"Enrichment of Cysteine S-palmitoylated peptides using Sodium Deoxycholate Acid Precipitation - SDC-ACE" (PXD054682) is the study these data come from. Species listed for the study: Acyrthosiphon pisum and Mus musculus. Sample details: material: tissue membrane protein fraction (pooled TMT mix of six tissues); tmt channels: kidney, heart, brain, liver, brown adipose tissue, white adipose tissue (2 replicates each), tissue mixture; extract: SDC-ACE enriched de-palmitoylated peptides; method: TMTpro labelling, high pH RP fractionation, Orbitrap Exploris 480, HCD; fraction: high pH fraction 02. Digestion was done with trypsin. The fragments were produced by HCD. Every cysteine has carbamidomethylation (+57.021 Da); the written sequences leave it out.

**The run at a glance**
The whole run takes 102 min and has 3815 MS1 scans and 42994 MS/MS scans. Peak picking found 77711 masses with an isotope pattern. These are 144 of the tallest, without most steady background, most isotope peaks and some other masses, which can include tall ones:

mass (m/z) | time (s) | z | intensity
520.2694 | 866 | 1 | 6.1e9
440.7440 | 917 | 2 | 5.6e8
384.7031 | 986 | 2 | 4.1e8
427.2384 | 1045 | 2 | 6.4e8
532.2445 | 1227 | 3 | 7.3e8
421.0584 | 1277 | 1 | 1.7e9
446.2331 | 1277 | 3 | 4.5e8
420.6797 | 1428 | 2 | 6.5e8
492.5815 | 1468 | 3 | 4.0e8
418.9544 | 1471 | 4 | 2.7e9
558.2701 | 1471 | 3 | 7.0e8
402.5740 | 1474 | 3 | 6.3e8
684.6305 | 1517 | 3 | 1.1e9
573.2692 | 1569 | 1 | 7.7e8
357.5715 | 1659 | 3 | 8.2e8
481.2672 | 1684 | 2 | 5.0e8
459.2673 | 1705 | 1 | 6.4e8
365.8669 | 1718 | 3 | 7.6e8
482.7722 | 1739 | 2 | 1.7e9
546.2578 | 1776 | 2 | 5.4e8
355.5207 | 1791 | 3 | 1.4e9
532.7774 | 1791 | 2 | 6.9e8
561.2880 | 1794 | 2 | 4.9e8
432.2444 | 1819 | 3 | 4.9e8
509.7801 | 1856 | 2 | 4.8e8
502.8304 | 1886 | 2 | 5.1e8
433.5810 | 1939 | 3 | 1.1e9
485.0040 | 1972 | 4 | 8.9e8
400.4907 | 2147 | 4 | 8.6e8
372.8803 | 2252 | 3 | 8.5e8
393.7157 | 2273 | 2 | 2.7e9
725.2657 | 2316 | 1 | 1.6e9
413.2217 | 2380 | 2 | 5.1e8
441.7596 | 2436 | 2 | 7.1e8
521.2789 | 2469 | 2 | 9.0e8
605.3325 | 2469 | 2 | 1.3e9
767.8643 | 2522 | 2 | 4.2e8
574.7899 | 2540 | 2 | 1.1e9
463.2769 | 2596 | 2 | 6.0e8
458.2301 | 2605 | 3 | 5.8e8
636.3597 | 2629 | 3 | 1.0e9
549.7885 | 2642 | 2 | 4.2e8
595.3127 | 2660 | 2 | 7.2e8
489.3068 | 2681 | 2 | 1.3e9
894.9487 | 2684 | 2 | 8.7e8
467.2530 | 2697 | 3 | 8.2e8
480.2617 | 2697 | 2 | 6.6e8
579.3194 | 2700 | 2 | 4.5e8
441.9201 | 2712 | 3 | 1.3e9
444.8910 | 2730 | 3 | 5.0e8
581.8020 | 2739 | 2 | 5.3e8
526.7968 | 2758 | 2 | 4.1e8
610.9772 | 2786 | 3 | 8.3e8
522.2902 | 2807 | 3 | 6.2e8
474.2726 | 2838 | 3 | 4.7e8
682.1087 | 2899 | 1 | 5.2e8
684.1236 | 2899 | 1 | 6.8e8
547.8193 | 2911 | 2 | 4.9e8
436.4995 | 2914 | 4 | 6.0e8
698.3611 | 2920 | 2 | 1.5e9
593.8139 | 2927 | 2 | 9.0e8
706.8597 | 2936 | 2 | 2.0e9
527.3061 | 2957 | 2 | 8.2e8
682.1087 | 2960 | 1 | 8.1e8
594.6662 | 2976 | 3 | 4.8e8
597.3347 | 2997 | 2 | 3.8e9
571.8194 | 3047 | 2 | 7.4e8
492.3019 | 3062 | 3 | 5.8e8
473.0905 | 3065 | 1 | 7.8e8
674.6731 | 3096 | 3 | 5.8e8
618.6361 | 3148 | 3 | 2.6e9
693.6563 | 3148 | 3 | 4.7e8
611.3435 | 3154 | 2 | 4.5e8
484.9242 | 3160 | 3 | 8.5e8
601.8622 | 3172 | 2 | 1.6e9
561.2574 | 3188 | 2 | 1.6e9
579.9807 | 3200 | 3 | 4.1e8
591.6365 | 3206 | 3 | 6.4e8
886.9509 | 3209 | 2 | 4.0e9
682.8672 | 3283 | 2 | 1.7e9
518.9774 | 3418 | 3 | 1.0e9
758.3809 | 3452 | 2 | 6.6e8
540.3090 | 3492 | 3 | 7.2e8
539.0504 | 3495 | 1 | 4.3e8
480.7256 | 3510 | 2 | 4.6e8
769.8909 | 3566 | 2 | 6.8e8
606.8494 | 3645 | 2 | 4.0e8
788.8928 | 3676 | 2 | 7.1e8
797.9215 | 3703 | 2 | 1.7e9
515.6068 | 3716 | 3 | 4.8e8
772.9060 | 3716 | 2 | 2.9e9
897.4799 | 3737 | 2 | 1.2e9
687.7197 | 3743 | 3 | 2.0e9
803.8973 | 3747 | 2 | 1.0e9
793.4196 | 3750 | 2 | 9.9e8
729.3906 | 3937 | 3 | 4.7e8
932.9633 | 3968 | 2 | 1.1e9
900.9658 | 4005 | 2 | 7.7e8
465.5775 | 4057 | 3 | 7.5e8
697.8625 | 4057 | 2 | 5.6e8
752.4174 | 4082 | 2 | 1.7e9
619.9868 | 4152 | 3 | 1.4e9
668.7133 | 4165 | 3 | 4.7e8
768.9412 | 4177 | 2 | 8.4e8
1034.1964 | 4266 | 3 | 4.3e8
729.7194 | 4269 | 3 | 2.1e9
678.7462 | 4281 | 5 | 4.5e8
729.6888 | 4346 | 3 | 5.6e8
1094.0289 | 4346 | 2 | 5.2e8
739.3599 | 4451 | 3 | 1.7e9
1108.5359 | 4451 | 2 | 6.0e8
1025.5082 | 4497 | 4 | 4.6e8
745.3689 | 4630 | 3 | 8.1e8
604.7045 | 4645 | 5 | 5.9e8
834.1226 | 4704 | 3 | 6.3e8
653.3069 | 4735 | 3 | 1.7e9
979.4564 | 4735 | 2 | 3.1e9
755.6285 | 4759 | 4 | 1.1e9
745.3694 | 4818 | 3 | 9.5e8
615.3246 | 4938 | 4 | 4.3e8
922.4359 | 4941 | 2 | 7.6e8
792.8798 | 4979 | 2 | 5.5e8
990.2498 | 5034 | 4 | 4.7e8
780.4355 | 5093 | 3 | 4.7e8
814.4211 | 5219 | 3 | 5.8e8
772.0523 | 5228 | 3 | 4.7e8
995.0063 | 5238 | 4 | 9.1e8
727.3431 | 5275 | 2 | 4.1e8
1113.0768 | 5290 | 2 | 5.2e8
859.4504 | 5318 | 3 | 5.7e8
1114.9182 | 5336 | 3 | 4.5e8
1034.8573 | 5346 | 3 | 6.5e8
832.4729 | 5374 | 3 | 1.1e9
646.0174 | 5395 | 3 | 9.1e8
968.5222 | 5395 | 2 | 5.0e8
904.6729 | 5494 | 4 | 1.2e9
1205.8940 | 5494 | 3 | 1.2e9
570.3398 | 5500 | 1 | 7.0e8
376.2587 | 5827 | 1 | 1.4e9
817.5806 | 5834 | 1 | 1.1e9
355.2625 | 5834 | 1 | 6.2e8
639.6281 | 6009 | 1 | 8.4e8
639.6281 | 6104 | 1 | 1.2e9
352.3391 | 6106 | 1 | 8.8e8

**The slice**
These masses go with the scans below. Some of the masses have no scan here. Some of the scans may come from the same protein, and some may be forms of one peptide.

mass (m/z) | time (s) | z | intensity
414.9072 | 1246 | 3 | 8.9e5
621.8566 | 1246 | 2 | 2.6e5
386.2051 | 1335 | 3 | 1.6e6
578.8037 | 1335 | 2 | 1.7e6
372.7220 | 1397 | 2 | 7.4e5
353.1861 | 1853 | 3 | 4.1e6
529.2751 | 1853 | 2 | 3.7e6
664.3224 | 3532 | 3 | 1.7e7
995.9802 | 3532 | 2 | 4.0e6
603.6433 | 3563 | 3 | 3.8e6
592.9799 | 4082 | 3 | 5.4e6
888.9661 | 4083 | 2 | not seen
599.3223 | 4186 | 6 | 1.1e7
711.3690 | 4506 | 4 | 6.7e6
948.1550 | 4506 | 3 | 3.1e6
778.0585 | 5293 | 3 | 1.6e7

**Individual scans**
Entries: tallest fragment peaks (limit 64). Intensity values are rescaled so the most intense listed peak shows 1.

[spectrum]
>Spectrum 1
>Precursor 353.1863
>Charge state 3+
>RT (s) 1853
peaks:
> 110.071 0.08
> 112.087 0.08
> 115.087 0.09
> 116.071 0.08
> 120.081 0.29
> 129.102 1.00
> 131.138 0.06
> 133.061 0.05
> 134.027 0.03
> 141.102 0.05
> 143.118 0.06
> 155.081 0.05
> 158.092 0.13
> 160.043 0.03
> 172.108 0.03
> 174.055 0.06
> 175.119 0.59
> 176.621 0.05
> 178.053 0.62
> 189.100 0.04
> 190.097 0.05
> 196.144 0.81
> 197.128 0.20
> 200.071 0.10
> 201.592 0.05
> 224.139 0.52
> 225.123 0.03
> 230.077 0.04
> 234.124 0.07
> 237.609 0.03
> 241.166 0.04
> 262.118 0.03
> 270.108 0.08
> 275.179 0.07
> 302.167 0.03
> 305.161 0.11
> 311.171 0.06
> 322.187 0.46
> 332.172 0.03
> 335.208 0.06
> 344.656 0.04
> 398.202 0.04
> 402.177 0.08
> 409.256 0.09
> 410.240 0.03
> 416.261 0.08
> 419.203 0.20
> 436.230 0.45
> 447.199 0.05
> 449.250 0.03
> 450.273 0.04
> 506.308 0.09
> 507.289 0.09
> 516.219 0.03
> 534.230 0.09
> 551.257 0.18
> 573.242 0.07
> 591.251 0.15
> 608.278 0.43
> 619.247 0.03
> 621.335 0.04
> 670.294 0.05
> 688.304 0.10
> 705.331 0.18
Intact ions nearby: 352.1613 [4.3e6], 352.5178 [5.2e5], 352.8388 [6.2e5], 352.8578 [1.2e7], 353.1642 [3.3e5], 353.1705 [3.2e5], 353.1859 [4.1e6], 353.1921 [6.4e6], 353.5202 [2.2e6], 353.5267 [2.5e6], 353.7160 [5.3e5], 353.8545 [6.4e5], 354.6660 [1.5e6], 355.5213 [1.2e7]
Putative peptide: (-17.03)-QLKPGDNFR
Estimated confidence: 0.99
Protein: Titin (Ttn, A2ASS6)
Peak assignments: 112.087: imm. R-17, 120.081: imm. F, 155.081: internal PG, 158.092: y1-17, 175.119: y1, 197.128: a2, 225.123: b2, 230.077: internal DN, 234.124: internal NF-28, 262.118: internal NF, 270.108: internal PGD, 305.161: y2-17, 322.187: y2, 335.208: b3-18, 344.656: y6-17(2+), 398.202: internal KPGD, 419.203: y3-17, 436.230: y3, 450.273: b4, 507.289: b5, 534.230: y4-17, 551.257: y4, 591.251: y5-17, 608.278: y5, 688.304: y6-17, 705.331: y6

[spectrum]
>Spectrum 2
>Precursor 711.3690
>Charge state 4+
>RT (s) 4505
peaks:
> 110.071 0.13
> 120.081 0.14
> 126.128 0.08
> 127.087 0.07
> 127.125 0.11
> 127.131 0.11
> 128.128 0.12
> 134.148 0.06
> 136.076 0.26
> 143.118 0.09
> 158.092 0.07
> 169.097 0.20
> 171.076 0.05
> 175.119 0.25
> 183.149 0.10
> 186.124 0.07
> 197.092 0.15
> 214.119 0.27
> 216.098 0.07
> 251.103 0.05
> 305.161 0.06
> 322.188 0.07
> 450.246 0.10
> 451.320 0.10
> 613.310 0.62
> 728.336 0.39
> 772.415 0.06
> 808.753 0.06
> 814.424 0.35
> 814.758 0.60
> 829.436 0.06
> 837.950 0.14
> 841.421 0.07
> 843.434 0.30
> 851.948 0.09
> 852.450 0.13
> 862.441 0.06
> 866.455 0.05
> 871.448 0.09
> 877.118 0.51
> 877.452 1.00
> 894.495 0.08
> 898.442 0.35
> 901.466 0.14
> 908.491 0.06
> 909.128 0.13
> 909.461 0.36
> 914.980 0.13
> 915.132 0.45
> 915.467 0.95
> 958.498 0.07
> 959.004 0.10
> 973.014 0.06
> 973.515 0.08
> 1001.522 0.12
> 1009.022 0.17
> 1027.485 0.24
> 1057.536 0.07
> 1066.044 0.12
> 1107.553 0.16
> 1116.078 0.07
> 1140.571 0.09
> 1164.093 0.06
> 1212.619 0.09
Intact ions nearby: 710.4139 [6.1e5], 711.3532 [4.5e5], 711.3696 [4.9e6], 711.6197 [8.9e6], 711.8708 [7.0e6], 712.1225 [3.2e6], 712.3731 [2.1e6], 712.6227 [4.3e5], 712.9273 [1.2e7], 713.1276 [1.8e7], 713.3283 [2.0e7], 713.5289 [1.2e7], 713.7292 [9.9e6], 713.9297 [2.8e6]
Putative peptide: VNTSPISGREYRATGLIEGLDYQFR
Estimated confidence: 0.99
Protein: Titin (Ttn, A2ASS6)
Peak assignments: 120.081: imm. F, 136.076: imm. Y, 158.092: y1-17, 175.119: y1, 186.124: a2, 197.092: b2-17, 214.119: b2, 216.098: internal NT, 305.161: y2-17, 322.188: y2, 450.246: y3, 613.310: y4, 728.336: y5, 814.424: y21(3+), 814.758: y21(3+) isotope, 841.421: y6, 843.434: y22(3+), 851.948: b16(2+), 852.450: b16(2+) isotope, 877.118: y23(3+), 877.452: y23(3+) isotope, 898.442: y7, 901.466: y15(2+), 908.491: b17(2+), 915.132: y24(3+), 915.467: y24(3+) isotope, 973.014: b18(2+), 973.515: b18(2+) isotope, 1001.522: b19(2+), 1027.485: y8, 1107.553: y19-17(2+), 1140.571: y9, 1164.093: y20-17(2+), 1212.619: y21-17(2+)

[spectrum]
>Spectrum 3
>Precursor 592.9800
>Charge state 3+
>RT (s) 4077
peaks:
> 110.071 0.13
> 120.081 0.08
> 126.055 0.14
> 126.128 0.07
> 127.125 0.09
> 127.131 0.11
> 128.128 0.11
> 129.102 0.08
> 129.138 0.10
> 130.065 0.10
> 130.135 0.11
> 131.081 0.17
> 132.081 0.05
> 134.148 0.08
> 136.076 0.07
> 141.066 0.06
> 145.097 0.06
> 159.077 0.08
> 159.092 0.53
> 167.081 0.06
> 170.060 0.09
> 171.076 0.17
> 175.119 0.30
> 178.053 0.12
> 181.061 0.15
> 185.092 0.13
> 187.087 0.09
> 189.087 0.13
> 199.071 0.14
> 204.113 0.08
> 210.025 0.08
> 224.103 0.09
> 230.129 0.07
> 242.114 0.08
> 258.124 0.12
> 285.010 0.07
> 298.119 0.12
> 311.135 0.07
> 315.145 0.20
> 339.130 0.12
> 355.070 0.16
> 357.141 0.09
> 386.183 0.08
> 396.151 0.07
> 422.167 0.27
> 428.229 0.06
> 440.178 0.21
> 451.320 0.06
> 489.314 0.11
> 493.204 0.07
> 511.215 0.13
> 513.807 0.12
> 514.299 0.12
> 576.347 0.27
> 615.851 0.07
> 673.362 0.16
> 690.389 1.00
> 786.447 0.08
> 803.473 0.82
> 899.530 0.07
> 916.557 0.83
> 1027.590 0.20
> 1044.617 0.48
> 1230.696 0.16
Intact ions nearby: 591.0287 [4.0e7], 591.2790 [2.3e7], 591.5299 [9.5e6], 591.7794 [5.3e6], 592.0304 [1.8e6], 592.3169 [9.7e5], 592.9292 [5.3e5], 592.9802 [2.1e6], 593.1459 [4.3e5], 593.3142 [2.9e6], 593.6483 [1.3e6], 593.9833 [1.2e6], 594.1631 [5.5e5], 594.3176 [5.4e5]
Putative peptide: ESGTTAWQLINSSVKR
Estimated confidence: 0.99
Protein: Titin (Ttn, A2ASS6)
Peak assignments: 131.081: internal GT-28, 141.066: internal GT-18, 159.077: internal GT, 159.092: imm. W, 175.119: y1, 189.087: a2, 199.071: b2-18, 230.129: internal AW-28, 258.124: internal AW, 315.145: internal WQ, 357.141: b4-18, 386.183: internal AWQ, 428.229: internal WQL, 489.314: y4, 513.807: y9-18(2+), 514.299: y9-17(2+), 576.347: y5, 615.851: y10(2+), 673.362: y6-17, 690.389: y6, 786.447: y7-17, 803.473: y7, 899.530: y8-17, 916.557: y8, 1027.590: y9-17, 1044.617: y9, 1230.696: y10

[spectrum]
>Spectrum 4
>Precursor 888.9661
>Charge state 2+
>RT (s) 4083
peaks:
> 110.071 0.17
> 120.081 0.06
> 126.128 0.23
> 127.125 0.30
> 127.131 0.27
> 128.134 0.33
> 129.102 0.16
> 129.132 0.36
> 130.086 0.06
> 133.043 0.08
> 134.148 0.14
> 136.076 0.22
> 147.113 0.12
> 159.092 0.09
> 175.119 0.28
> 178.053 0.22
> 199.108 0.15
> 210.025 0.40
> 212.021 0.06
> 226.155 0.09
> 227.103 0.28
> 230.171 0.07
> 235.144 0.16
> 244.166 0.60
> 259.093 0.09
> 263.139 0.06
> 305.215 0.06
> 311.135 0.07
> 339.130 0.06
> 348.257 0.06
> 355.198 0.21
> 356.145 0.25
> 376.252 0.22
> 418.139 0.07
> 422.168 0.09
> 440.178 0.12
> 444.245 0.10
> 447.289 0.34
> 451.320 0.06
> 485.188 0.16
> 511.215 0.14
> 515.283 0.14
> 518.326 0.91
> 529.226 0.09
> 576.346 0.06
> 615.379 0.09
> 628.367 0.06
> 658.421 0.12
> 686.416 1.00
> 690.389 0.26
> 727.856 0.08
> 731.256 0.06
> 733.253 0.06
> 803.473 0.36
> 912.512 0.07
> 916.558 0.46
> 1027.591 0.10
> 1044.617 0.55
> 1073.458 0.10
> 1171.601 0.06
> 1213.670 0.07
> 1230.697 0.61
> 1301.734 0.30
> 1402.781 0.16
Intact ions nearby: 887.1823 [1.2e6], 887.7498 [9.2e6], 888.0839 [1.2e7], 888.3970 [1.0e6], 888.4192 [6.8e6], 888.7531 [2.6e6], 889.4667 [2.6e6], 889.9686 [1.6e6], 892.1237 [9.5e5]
Same neutral mass as scan 3, in a different charge state and at about the same time. Shared peaks include scan 3's y1, y5, y6, y7, y8, y9 and y10.
Putative peptide: ESGTTAWQLINSSVKR
Estimated confidence: 0.99
Protein: Titin (Ttn, A2ASS6)
Peak assignments: 159.092: imm. W, 175.119: y1, 529.226: b6-18, 576.346: y5, 690.389: y6, 803.473: y7, 916.558: y8, 1027.591: y9-17, 1044.617: y9, 1213.670: y10-17, 1230.697: y10, 1301.734: y11, 1402.781: y12

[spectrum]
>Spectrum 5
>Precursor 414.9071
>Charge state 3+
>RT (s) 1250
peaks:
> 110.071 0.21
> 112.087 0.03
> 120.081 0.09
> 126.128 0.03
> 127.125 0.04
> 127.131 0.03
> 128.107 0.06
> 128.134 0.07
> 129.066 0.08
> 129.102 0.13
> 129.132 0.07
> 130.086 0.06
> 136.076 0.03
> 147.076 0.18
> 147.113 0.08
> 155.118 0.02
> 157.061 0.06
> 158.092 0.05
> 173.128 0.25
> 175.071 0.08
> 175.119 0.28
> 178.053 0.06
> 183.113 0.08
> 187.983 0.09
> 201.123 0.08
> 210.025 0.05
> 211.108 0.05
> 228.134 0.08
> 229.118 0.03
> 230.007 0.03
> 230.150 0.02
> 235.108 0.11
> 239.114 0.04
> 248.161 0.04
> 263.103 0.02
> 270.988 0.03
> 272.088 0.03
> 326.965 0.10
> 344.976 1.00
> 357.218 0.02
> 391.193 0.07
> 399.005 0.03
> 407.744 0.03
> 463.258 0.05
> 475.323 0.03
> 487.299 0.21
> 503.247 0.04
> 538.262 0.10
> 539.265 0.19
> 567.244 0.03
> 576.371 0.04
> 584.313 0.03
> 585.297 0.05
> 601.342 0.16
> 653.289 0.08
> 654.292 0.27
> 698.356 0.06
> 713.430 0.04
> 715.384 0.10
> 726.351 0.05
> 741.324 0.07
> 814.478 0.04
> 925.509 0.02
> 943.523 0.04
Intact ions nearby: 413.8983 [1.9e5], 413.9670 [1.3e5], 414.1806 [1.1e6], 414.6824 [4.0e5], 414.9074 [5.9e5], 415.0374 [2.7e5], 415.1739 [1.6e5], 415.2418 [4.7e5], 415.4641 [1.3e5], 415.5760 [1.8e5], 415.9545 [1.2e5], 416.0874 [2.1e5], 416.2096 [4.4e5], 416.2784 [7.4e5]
Putative peptide: VTVETHTKVTK
Estimated confidence: 0.99
Protein: Titin (Ttn, A2ASS6)
Peak assignments: 110.071: imm. H, 129.102: y1-18, 130.086: y1-17, 147.113: y1, 173.128: a2, 183.113: b2-18, 201.123: b2, 230.150: y2-18, 248.161: y2, 357.218: y6(2+), 407.744: y7(2+), 463.258: y8-18(2+), 475.323: y4, 576.371: y5, 713.430: y6, 814.478: y7, 925.509: y8-18, 943.523: y8

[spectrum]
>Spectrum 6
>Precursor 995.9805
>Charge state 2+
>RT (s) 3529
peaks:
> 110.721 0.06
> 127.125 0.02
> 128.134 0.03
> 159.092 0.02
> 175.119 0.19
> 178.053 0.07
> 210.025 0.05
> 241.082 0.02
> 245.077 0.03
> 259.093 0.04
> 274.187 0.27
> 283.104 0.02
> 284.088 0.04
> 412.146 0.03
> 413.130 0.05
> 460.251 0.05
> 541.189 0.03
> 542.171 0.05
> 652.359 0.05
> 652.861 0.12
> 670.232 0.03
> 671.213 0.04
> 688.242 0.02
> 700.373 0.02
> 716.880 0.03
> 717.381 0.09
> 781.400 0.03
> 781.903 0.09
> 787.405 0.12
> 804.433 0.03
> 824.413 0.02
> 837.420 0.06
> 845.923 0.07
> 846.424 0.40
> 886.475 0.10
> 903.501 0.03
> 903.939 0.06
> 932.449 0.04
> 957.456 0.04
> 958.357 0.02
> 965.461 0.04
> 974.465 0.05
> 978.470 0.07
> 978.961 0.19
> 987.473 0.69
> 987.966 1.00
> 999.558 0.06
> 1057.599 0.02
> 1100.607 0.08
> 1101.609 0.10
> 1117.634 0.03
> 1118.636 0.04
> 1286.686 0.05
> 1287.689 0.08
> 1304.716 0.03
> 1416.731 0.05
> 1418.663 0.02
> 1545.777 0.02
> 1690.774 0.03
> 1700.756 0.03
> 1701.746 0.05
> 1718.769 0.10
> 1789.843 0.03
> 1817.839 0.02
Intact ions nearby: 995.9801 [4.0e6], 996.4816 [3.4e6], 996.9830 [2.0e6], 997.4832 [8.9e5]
Putative peptide: QGDEEEWTIVSTRGEVR
Estimated confidence: 0.99
Protein: Titin (Ttn, A2ASS6)
Peak assignments: 159.092: imm. W, 175.119: y1, 241.082: internal EE-18, 245.077: internal DE, 259.093: internal EE, 274.187: y2, 283.104: b3-18, 284.088: b3-17, 412.146: b4-18, 413.130: b4-17, 460.251: y4, 541.189: b5-18, 542.171: b5-17, 652.359: y11(2+), 670.232: b6-18, 671.213: b6-17, 688.242: b6, 700.373: y6-17, 716.880: y12(2+), 781.400: y13(2+), 787.405: y7-17, 804.433: y7, 845.923: y14(2+), 886.475: y8-17, 903.501: y8, 987.473: precursor-17(2+), 987.966: precursor-17(2+) isotope, 999.558: y9-17, 1100.607: y10-17, 1101.609: y10-17 isotope, 1117.634: y10, 1118.636: y10 isotope, 1286.686: y11-17

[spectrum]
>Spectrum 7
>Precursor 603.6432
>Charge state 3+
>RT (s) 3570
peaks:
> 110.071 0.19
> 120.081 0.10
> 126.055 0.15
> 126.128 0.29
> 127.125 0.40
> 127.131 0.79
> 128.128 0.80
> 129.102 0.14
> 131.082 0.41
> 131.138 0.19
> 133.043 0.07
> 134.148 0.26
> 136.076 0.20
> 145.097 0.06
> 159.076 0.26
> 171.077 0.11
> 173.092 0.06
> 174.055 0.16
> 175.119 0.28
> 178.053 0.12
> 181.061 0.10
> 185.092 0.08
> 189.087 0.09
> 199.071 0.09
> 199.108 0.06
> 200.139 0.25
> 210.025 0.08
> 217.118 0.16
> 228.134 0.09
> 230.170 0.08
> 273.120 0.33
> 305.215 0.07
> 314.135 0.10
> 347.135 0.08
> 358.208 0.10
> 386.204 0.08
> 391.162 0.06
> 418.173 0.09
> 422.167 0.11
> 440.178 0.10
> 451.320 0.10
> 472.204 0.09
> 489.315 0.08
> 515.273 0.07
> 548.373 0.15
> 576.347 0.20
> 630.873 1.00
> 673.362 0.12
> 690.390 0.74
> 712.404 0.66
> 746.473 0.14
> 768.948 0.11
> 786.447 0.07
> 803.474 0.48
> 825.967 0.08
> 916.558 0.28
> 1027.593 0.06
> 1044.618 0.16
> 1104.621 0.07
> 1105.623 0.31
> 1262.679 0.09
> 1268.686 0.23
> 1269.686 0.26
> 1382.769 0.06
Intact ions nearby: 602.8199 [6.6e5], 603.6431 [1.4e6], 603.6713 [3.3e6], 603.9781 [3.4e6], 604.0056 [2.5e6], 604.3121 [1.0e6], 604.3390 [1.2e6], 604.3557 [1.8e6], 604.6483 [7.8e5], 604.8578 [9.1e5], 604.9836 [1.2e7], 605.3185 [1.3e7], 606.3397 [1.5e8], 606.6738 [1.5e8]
Against scan 3, this peptide measures about 31.99 Da heavier. The peaks in common include scan 3's y1, y4, y5, y6, y7, y8 and y9. Shifted by that mass: that scan's y10 to 1262.679.
Putative peptide: ESGTTAW(+31.99)QLINSSVKR
Estimated confidence: 0.90
Protein: Titin (Ttn, A2ASS6)
Peak assignments: 175.119: y1, 189.087: a2, 199.071: b2-18, 391.162: internal TAW(+31.99), 418.173: internal AW(+31.99)Q, 489.315: y4, 576.347: y5, 673.362: y6-17, 690.390: y6, 786.447: y7-17, 803.474: y7, 916.558: y8, 1027.593: y9-17, 1044.618: y9, 1262.679: y10

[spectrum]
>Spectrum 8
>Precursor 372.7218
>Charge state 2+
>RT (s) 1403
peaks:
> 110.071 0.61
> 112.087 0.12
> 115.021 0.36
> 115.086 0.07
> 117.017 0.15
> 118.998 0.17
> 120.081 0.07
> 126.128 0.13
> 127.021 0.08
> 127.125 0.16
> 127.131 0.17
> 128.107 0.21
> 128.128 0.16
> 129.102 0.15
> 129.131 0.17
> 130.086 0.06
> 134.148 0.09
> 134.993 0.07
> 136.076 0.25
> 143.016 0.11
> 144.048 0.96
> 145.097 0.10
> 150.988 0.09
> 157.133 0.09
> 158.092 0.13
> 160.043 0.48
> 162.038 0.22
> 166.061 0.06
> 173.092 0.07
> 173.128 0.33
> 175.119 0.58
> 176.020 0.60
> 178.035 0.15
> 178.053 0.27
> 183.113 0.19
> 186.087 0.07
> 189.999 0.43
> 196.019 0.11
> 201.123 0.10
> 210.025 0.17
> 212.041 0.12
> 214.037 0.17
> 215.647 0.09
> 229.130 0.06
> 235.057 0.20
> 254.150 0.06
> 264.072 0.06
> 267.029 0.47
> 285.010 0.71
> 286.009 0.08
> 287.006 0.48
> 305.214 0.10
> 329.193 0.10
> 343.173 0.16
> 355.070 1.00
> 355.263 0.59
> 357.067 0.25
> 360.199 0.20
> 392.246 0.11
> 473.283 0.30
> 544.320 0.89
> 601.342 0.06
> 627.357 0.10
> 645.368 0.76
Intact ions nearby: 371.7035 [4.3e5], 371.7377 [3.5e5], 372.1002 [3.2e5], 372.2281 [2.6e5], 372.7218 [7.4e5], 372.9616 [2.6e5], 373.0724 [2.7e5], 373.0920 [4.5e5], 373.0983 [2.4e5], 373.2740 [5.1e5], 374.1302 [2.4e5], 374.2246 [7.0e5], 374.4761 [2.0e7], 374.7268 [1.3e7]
Putative peptide: VTAINAR
Estimated confidence: 0.98
Protein: Titin (Ttn, A2ASS6)
Peak assignments: 112.087: imm. R-17, 158.092: y1-17, 173.128: a2, 175.119: y1, 183.113: b2-18, 201.123: b2, 229.130: y2-17, 254.150: b3-18, 343.173: y3-17, 360.199: y3, 473.283: y4, 544.320: y5, 627.357: y6-18, 645.368: y6

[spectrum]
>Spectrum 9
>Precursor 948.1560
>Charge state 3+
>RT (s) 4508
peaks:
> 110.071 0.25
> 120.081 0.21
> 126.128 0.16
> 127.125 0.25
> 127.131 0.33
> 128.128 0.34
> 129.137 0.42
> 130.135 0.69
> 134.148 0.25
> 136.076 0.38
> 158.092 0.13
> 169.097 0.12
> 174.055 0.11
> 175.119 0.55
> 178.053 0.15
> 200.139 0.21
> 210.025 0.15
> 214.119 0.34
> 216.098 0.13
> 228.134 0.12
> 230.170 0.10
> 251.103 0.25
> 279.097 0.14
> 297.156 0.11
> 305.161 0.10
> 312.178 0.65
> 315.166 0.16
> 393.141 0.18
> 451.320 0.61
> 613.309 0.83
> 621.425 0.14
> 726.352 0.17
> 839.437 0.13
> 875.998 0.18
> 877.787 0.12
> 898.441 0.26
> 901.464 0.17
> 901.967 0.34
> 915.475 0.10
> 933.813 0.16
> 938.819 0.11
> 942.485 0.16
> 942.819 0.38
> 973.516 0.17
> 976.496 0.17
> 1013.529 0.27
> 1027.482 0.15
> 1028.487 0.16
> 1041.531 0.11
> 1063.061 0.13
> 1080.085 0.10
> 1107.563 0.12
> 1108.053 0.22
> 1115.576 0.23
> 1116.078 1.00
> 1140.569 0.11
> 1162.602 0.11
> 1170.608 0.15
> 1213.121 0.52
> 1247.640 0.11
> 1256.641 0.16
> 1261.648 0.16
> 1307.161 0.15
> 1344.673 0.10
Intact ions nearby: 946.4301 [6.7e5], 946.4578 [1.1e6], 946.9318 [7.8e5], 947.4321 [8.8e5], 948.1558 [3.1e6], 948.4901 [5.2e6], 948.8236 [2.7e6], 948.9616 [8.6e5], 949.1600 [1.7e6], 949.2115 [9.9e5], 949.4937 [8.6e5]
The same neutral mass as scan 2, at another charge and at about the same time. Shared peaks include scan 2's b2, y1, y4, y7, y8, y9 and y15(2+).
Putative peptide: VNTSPISGREYRATGLIEGLDYQFR
Estimated confidence: 0.90
Protein: Titin (Ttn, A2ASS6)
Peak assignments: 120.081: imm. F, 136.076: imm. Y, 158.092: y1-17, 175.119: y1, 214.119: b2, 297.156: b3-18, 305.161: y2-17, 315.166: b3, 613.309: y4, 898.441: y7, 901.464: y15(2+), 901.967: y15(2+) isotope, 942.485: precursor-17(3+), 942.819: precursor-17(3+) isotope, 1027.482: y8, 1028.487: y8 isotope, 1041.531: b10, 1115.576: b21(2+), 1140.569: y9

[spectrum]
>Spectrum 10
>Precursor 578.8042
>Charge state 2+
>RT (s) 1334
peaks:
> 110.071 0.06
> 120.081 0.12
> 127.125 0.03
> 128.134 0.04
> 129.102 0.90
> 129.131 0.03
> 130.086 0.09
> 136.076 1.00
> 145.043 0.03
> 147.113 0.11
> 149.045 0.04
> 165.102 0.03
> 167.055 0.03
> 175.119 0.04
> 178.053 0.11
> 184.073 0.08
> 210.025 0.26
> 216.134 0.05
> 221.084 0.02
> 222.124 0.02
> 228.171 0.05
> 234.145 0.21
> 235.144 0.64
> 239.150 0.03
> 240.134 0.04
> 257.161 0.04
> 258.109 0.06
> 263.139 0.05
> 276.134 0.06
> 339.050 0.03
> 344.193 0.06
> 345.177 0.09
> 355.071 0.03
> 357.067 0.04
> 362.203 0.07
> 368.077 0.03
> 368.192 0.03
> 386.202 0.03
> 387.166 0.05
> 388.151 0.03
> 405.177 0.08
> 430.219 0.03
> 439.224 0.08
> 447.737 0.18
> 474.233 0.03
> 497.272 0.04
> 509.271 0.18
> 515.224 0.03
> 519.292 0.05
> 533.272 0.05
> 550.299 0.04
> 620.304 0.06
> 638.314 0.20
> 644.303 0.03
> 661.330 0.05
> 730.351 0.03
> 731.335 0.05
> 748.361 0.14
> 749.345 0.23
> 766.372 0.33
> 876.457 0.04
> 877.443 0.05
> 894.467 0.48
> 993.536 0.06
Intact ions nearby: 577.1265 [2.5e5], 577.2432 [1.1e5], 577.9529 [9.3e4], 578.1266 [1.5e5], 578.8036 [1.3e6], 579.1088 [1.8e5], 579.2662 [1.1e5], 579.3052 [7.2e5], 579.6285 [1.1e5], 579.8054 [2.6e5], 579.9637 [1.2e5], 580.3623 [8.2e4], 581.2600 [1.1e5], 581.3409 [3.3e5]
Putative peptide: YVKQEFQSK
Estimated confidence: 0.99
Protein: Titin (Ttn, A2ASS6)
Peak assignments: 120.081: imm. F, 129.102: y1-18, 130.086: y1-17, 136.076: imm. Y, 147.113: y1, 216.134: y2-18, 228.171: internal VK, 234.145: y2, 235.144: a2, 257.161: internal KQ, 258.109: internal QE, 263.139: b2, 276.134: internal FQ, 344.193: y3-18, 345.177: y3-17, 362.203: y3, 368.192: internal KQE-18, 386.202: internal KQE, 387.166: internal QEF-18, 405.177: internal QEF, 439.224: y7-17(2+), 447.737: y7(2+), 497.272: y8(2+), 509.271: y4, 519.292: b4, 533.272: internal KQEF, 620.304: y5-18, 638.314: y5, 748.361: y6-18, 749.345: y6-17, 766.372: y6, 876.457: y7-18, 877.443: y7-17, 894.467: y7, 993.536: y8

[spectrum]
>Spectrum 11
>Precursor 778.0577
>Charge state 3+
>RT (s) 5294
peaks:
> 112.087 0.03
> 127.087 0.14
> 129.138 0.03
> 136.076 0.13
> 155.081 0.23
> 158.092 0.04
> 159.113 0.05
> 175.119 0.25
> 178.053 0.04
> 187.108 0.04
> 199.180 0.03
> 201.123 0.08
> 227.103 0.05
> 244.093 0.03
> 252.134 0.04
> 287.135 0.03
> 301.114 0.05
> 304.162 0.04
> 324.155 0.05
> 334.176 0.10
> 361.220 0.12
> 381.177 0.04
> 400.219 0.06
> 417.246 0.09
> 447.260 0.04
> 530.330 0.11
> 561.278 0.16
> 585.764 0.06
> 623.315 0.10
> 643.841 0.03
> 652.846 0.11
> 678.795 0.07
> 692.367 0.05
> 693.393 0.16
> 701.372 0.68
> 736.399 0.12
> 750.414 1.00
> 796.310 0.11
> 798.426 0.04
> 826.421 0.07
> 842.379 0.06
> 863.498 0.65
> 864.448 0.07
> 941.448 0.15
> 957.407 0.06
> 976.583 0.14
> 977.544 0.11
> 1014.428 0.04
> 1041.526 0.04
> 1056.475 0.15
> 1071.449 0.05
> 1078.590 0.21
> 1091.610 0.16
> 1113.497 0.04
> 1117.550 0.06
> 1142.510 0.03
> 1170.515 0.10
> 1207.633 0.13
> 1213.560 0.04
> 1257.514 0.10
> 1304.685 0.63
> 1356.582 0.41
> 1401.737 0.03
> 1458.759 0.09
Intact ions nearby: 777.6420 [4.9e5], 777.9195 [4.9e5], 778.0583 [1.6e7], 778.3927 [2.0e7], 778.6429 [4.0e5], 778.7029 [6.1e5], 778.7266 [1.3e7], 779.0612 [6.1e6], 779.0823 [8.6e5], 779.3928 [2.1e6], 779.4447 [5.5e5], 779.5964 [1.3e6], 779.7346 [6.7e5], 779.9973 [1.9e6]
Putative peptide: VSW(+31.99)RPPADDGGADILGYILER
Estimated confidence: 0.85
Protein: Titin (Ttn, A2ASS6)
Peak assignments: 112.087: imm. R-17, 136.076: imm. Y, 158.092: y1-17, 159.113: a2, 175.119: y1, 187.108: b2, 244.093: internal GAD, 287.135: y2-17, 301.114: internal DGGA, 304.162: y2, 334.176: internal LGY, 381.177: internal PPAD, 400.219: y3-17, 417.246: y3, 447.260: internal ILGY, 530.330: y4, 561.278: b4, 585.764: b11(2+), 678.795: b13(2+), 693.393: y5, 750.414: y6, 798.426: a7, 826.421: b7, 863.498: y7, 941.448: b8, 976.583: y8, 1056.475: b9, 1091.610: y9, 1113.497: b10, 1170.515: b11, 1356.582: b13

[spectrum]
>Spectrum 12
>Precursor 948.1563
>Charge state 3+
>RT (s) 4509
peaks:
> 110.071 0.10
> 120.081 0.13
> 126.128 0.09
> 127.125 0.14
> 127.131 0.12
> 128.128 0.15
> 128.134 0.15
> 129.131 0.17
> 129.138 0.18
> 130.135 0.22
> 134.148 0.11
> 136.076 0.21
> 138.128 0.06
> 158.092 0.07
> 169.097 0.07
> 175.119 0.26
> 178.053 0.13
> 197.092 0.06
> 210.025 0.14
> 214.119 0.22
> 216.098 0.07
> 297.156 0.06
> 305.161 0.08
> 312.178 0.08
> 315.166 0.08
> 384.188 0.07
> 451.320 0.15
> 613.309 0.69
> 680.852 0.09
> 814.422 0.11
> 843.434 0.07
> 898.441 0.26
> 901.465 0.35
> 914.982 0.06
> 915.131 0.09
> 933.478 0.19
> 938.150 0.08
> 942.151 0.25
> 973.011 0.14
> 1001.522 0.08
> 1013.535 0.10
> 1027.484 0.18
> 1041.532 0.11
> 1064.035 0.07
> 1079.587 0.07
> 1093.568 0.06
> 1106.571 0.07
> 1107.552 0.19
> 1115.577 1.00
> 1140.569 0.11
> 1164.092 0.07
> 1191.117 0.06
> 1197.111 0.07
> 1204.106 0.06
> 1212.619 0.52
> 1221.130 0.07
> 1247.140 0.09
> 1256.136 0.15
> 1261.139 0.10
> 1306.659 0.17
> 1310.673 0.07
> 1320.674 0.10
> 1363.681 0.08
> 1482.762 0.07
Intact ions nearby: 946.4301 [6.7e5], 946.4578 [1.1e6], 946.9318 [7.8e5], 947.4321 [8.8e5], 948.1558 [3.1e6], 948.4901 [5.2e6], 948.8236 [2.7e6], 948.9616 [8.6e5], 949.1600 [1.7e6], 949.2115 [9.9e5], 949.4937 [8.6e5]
Same neutral mass as scan 2, in a different charge state and at about the same time. The peaks in common include scan 2's b19(2+), y1, y4, y7, y8, y9, y15(2+) and y24(3+).
Putative peptide: VNTSPISGREYRATGLIEGLDYQFR
Estimated confidence: 0.99
Protein: Titin (Ttn, A2ASS6)
Peak assignments: 120.081: imm. F, 136.076: imm. Y, 158.092: y1-17, 175.119: y1, 197.092: b2-17, 214.119: b2, 216.098: internal NT, 297.156: b3-18, 305.161: y2-17, 315.166: b3, 384.188: b4-18, 613.309: y4, 680.852: b12(2+), 843.434: b16-17(2+), 898.441: y7, 901.465: y15(2+), 915.131: y24(3+), 942.151: precursor-18(3+), 973.011: b18(2+), 1001.522: b19(2+), 1013.535: a10, 1027.484: y8, 1041.532: b10, 1064.035: y18-17(2+), 1106.571: b21-18(2+), 1107.552: y19-17(2+), 1115.577: b21(2+), 1140.569: y9, 1164.092: y20-17(2+), 1197.111: b22(2+), 1212.619: y21-17(2+), 1221.130: y21(2+), 1256.136: y22-17(2+), 1261.139: b23(2+), 1306.659: y23-17(2+), 1310.673: y11, 1363.681: y24-17(2+), 1482.762: y13

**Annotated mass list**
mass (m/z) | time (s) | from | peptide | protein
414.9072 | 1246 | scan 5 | VTVETHTKVTK | Ttn
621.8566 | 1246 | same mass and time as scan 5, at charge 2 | VTVETHTKVTK | Ttn
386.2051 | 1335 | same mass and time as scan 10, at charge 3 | YVKQEFQSK | Ttn
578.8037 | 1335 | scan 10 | YVKQEFQSK | Ttn
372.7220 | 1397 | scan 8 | VTAINAR | Ttn
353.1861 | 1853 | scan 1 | (-17.03)-QLKPGDNFR | Ttn
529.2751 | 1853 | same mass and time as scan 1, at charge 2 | (-17.03)-QLKPGDNFR | Ttn
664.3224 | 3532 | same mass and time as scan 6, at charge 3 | QGDEEEWTIVSTRGEVR | Ttn
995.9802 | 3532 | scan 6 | QGDEEEWTIVSTRGEVR | Ttn
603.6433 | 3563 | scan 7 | ESGTTAW(+31.99)QLINSSVKR | Ttn
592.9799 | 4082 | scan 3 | ESGTTAWQLINSSVKR | Ttn
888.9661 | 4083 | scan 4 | ESGTTAWQLINSSVKR | Ttn
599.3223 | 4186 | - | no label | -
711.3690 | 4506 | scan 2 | VNTSPISGREYRATGLIEGLDYQFR | Ttn
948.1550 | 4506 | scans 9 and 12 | VNTSPISGREYRATGLIEGLDYQFR | Ttn
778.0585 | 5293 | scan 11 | VSW(+31.99)RPPADDGGADILGYILER | Ttn

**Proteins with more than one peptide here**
- Scans 1, 2, 3, 4, 5, 6, 7, 8, 9, 10, 11 and 12: 8 peptides of Titin (Ttn, A2ASS6). These scans cover residues 28996-29012, 29595-29619, 30571-30586, 31574-31584, 31795-31801, 32036-32056, 33186-33194 and 33678-33686 of its 35213 residues.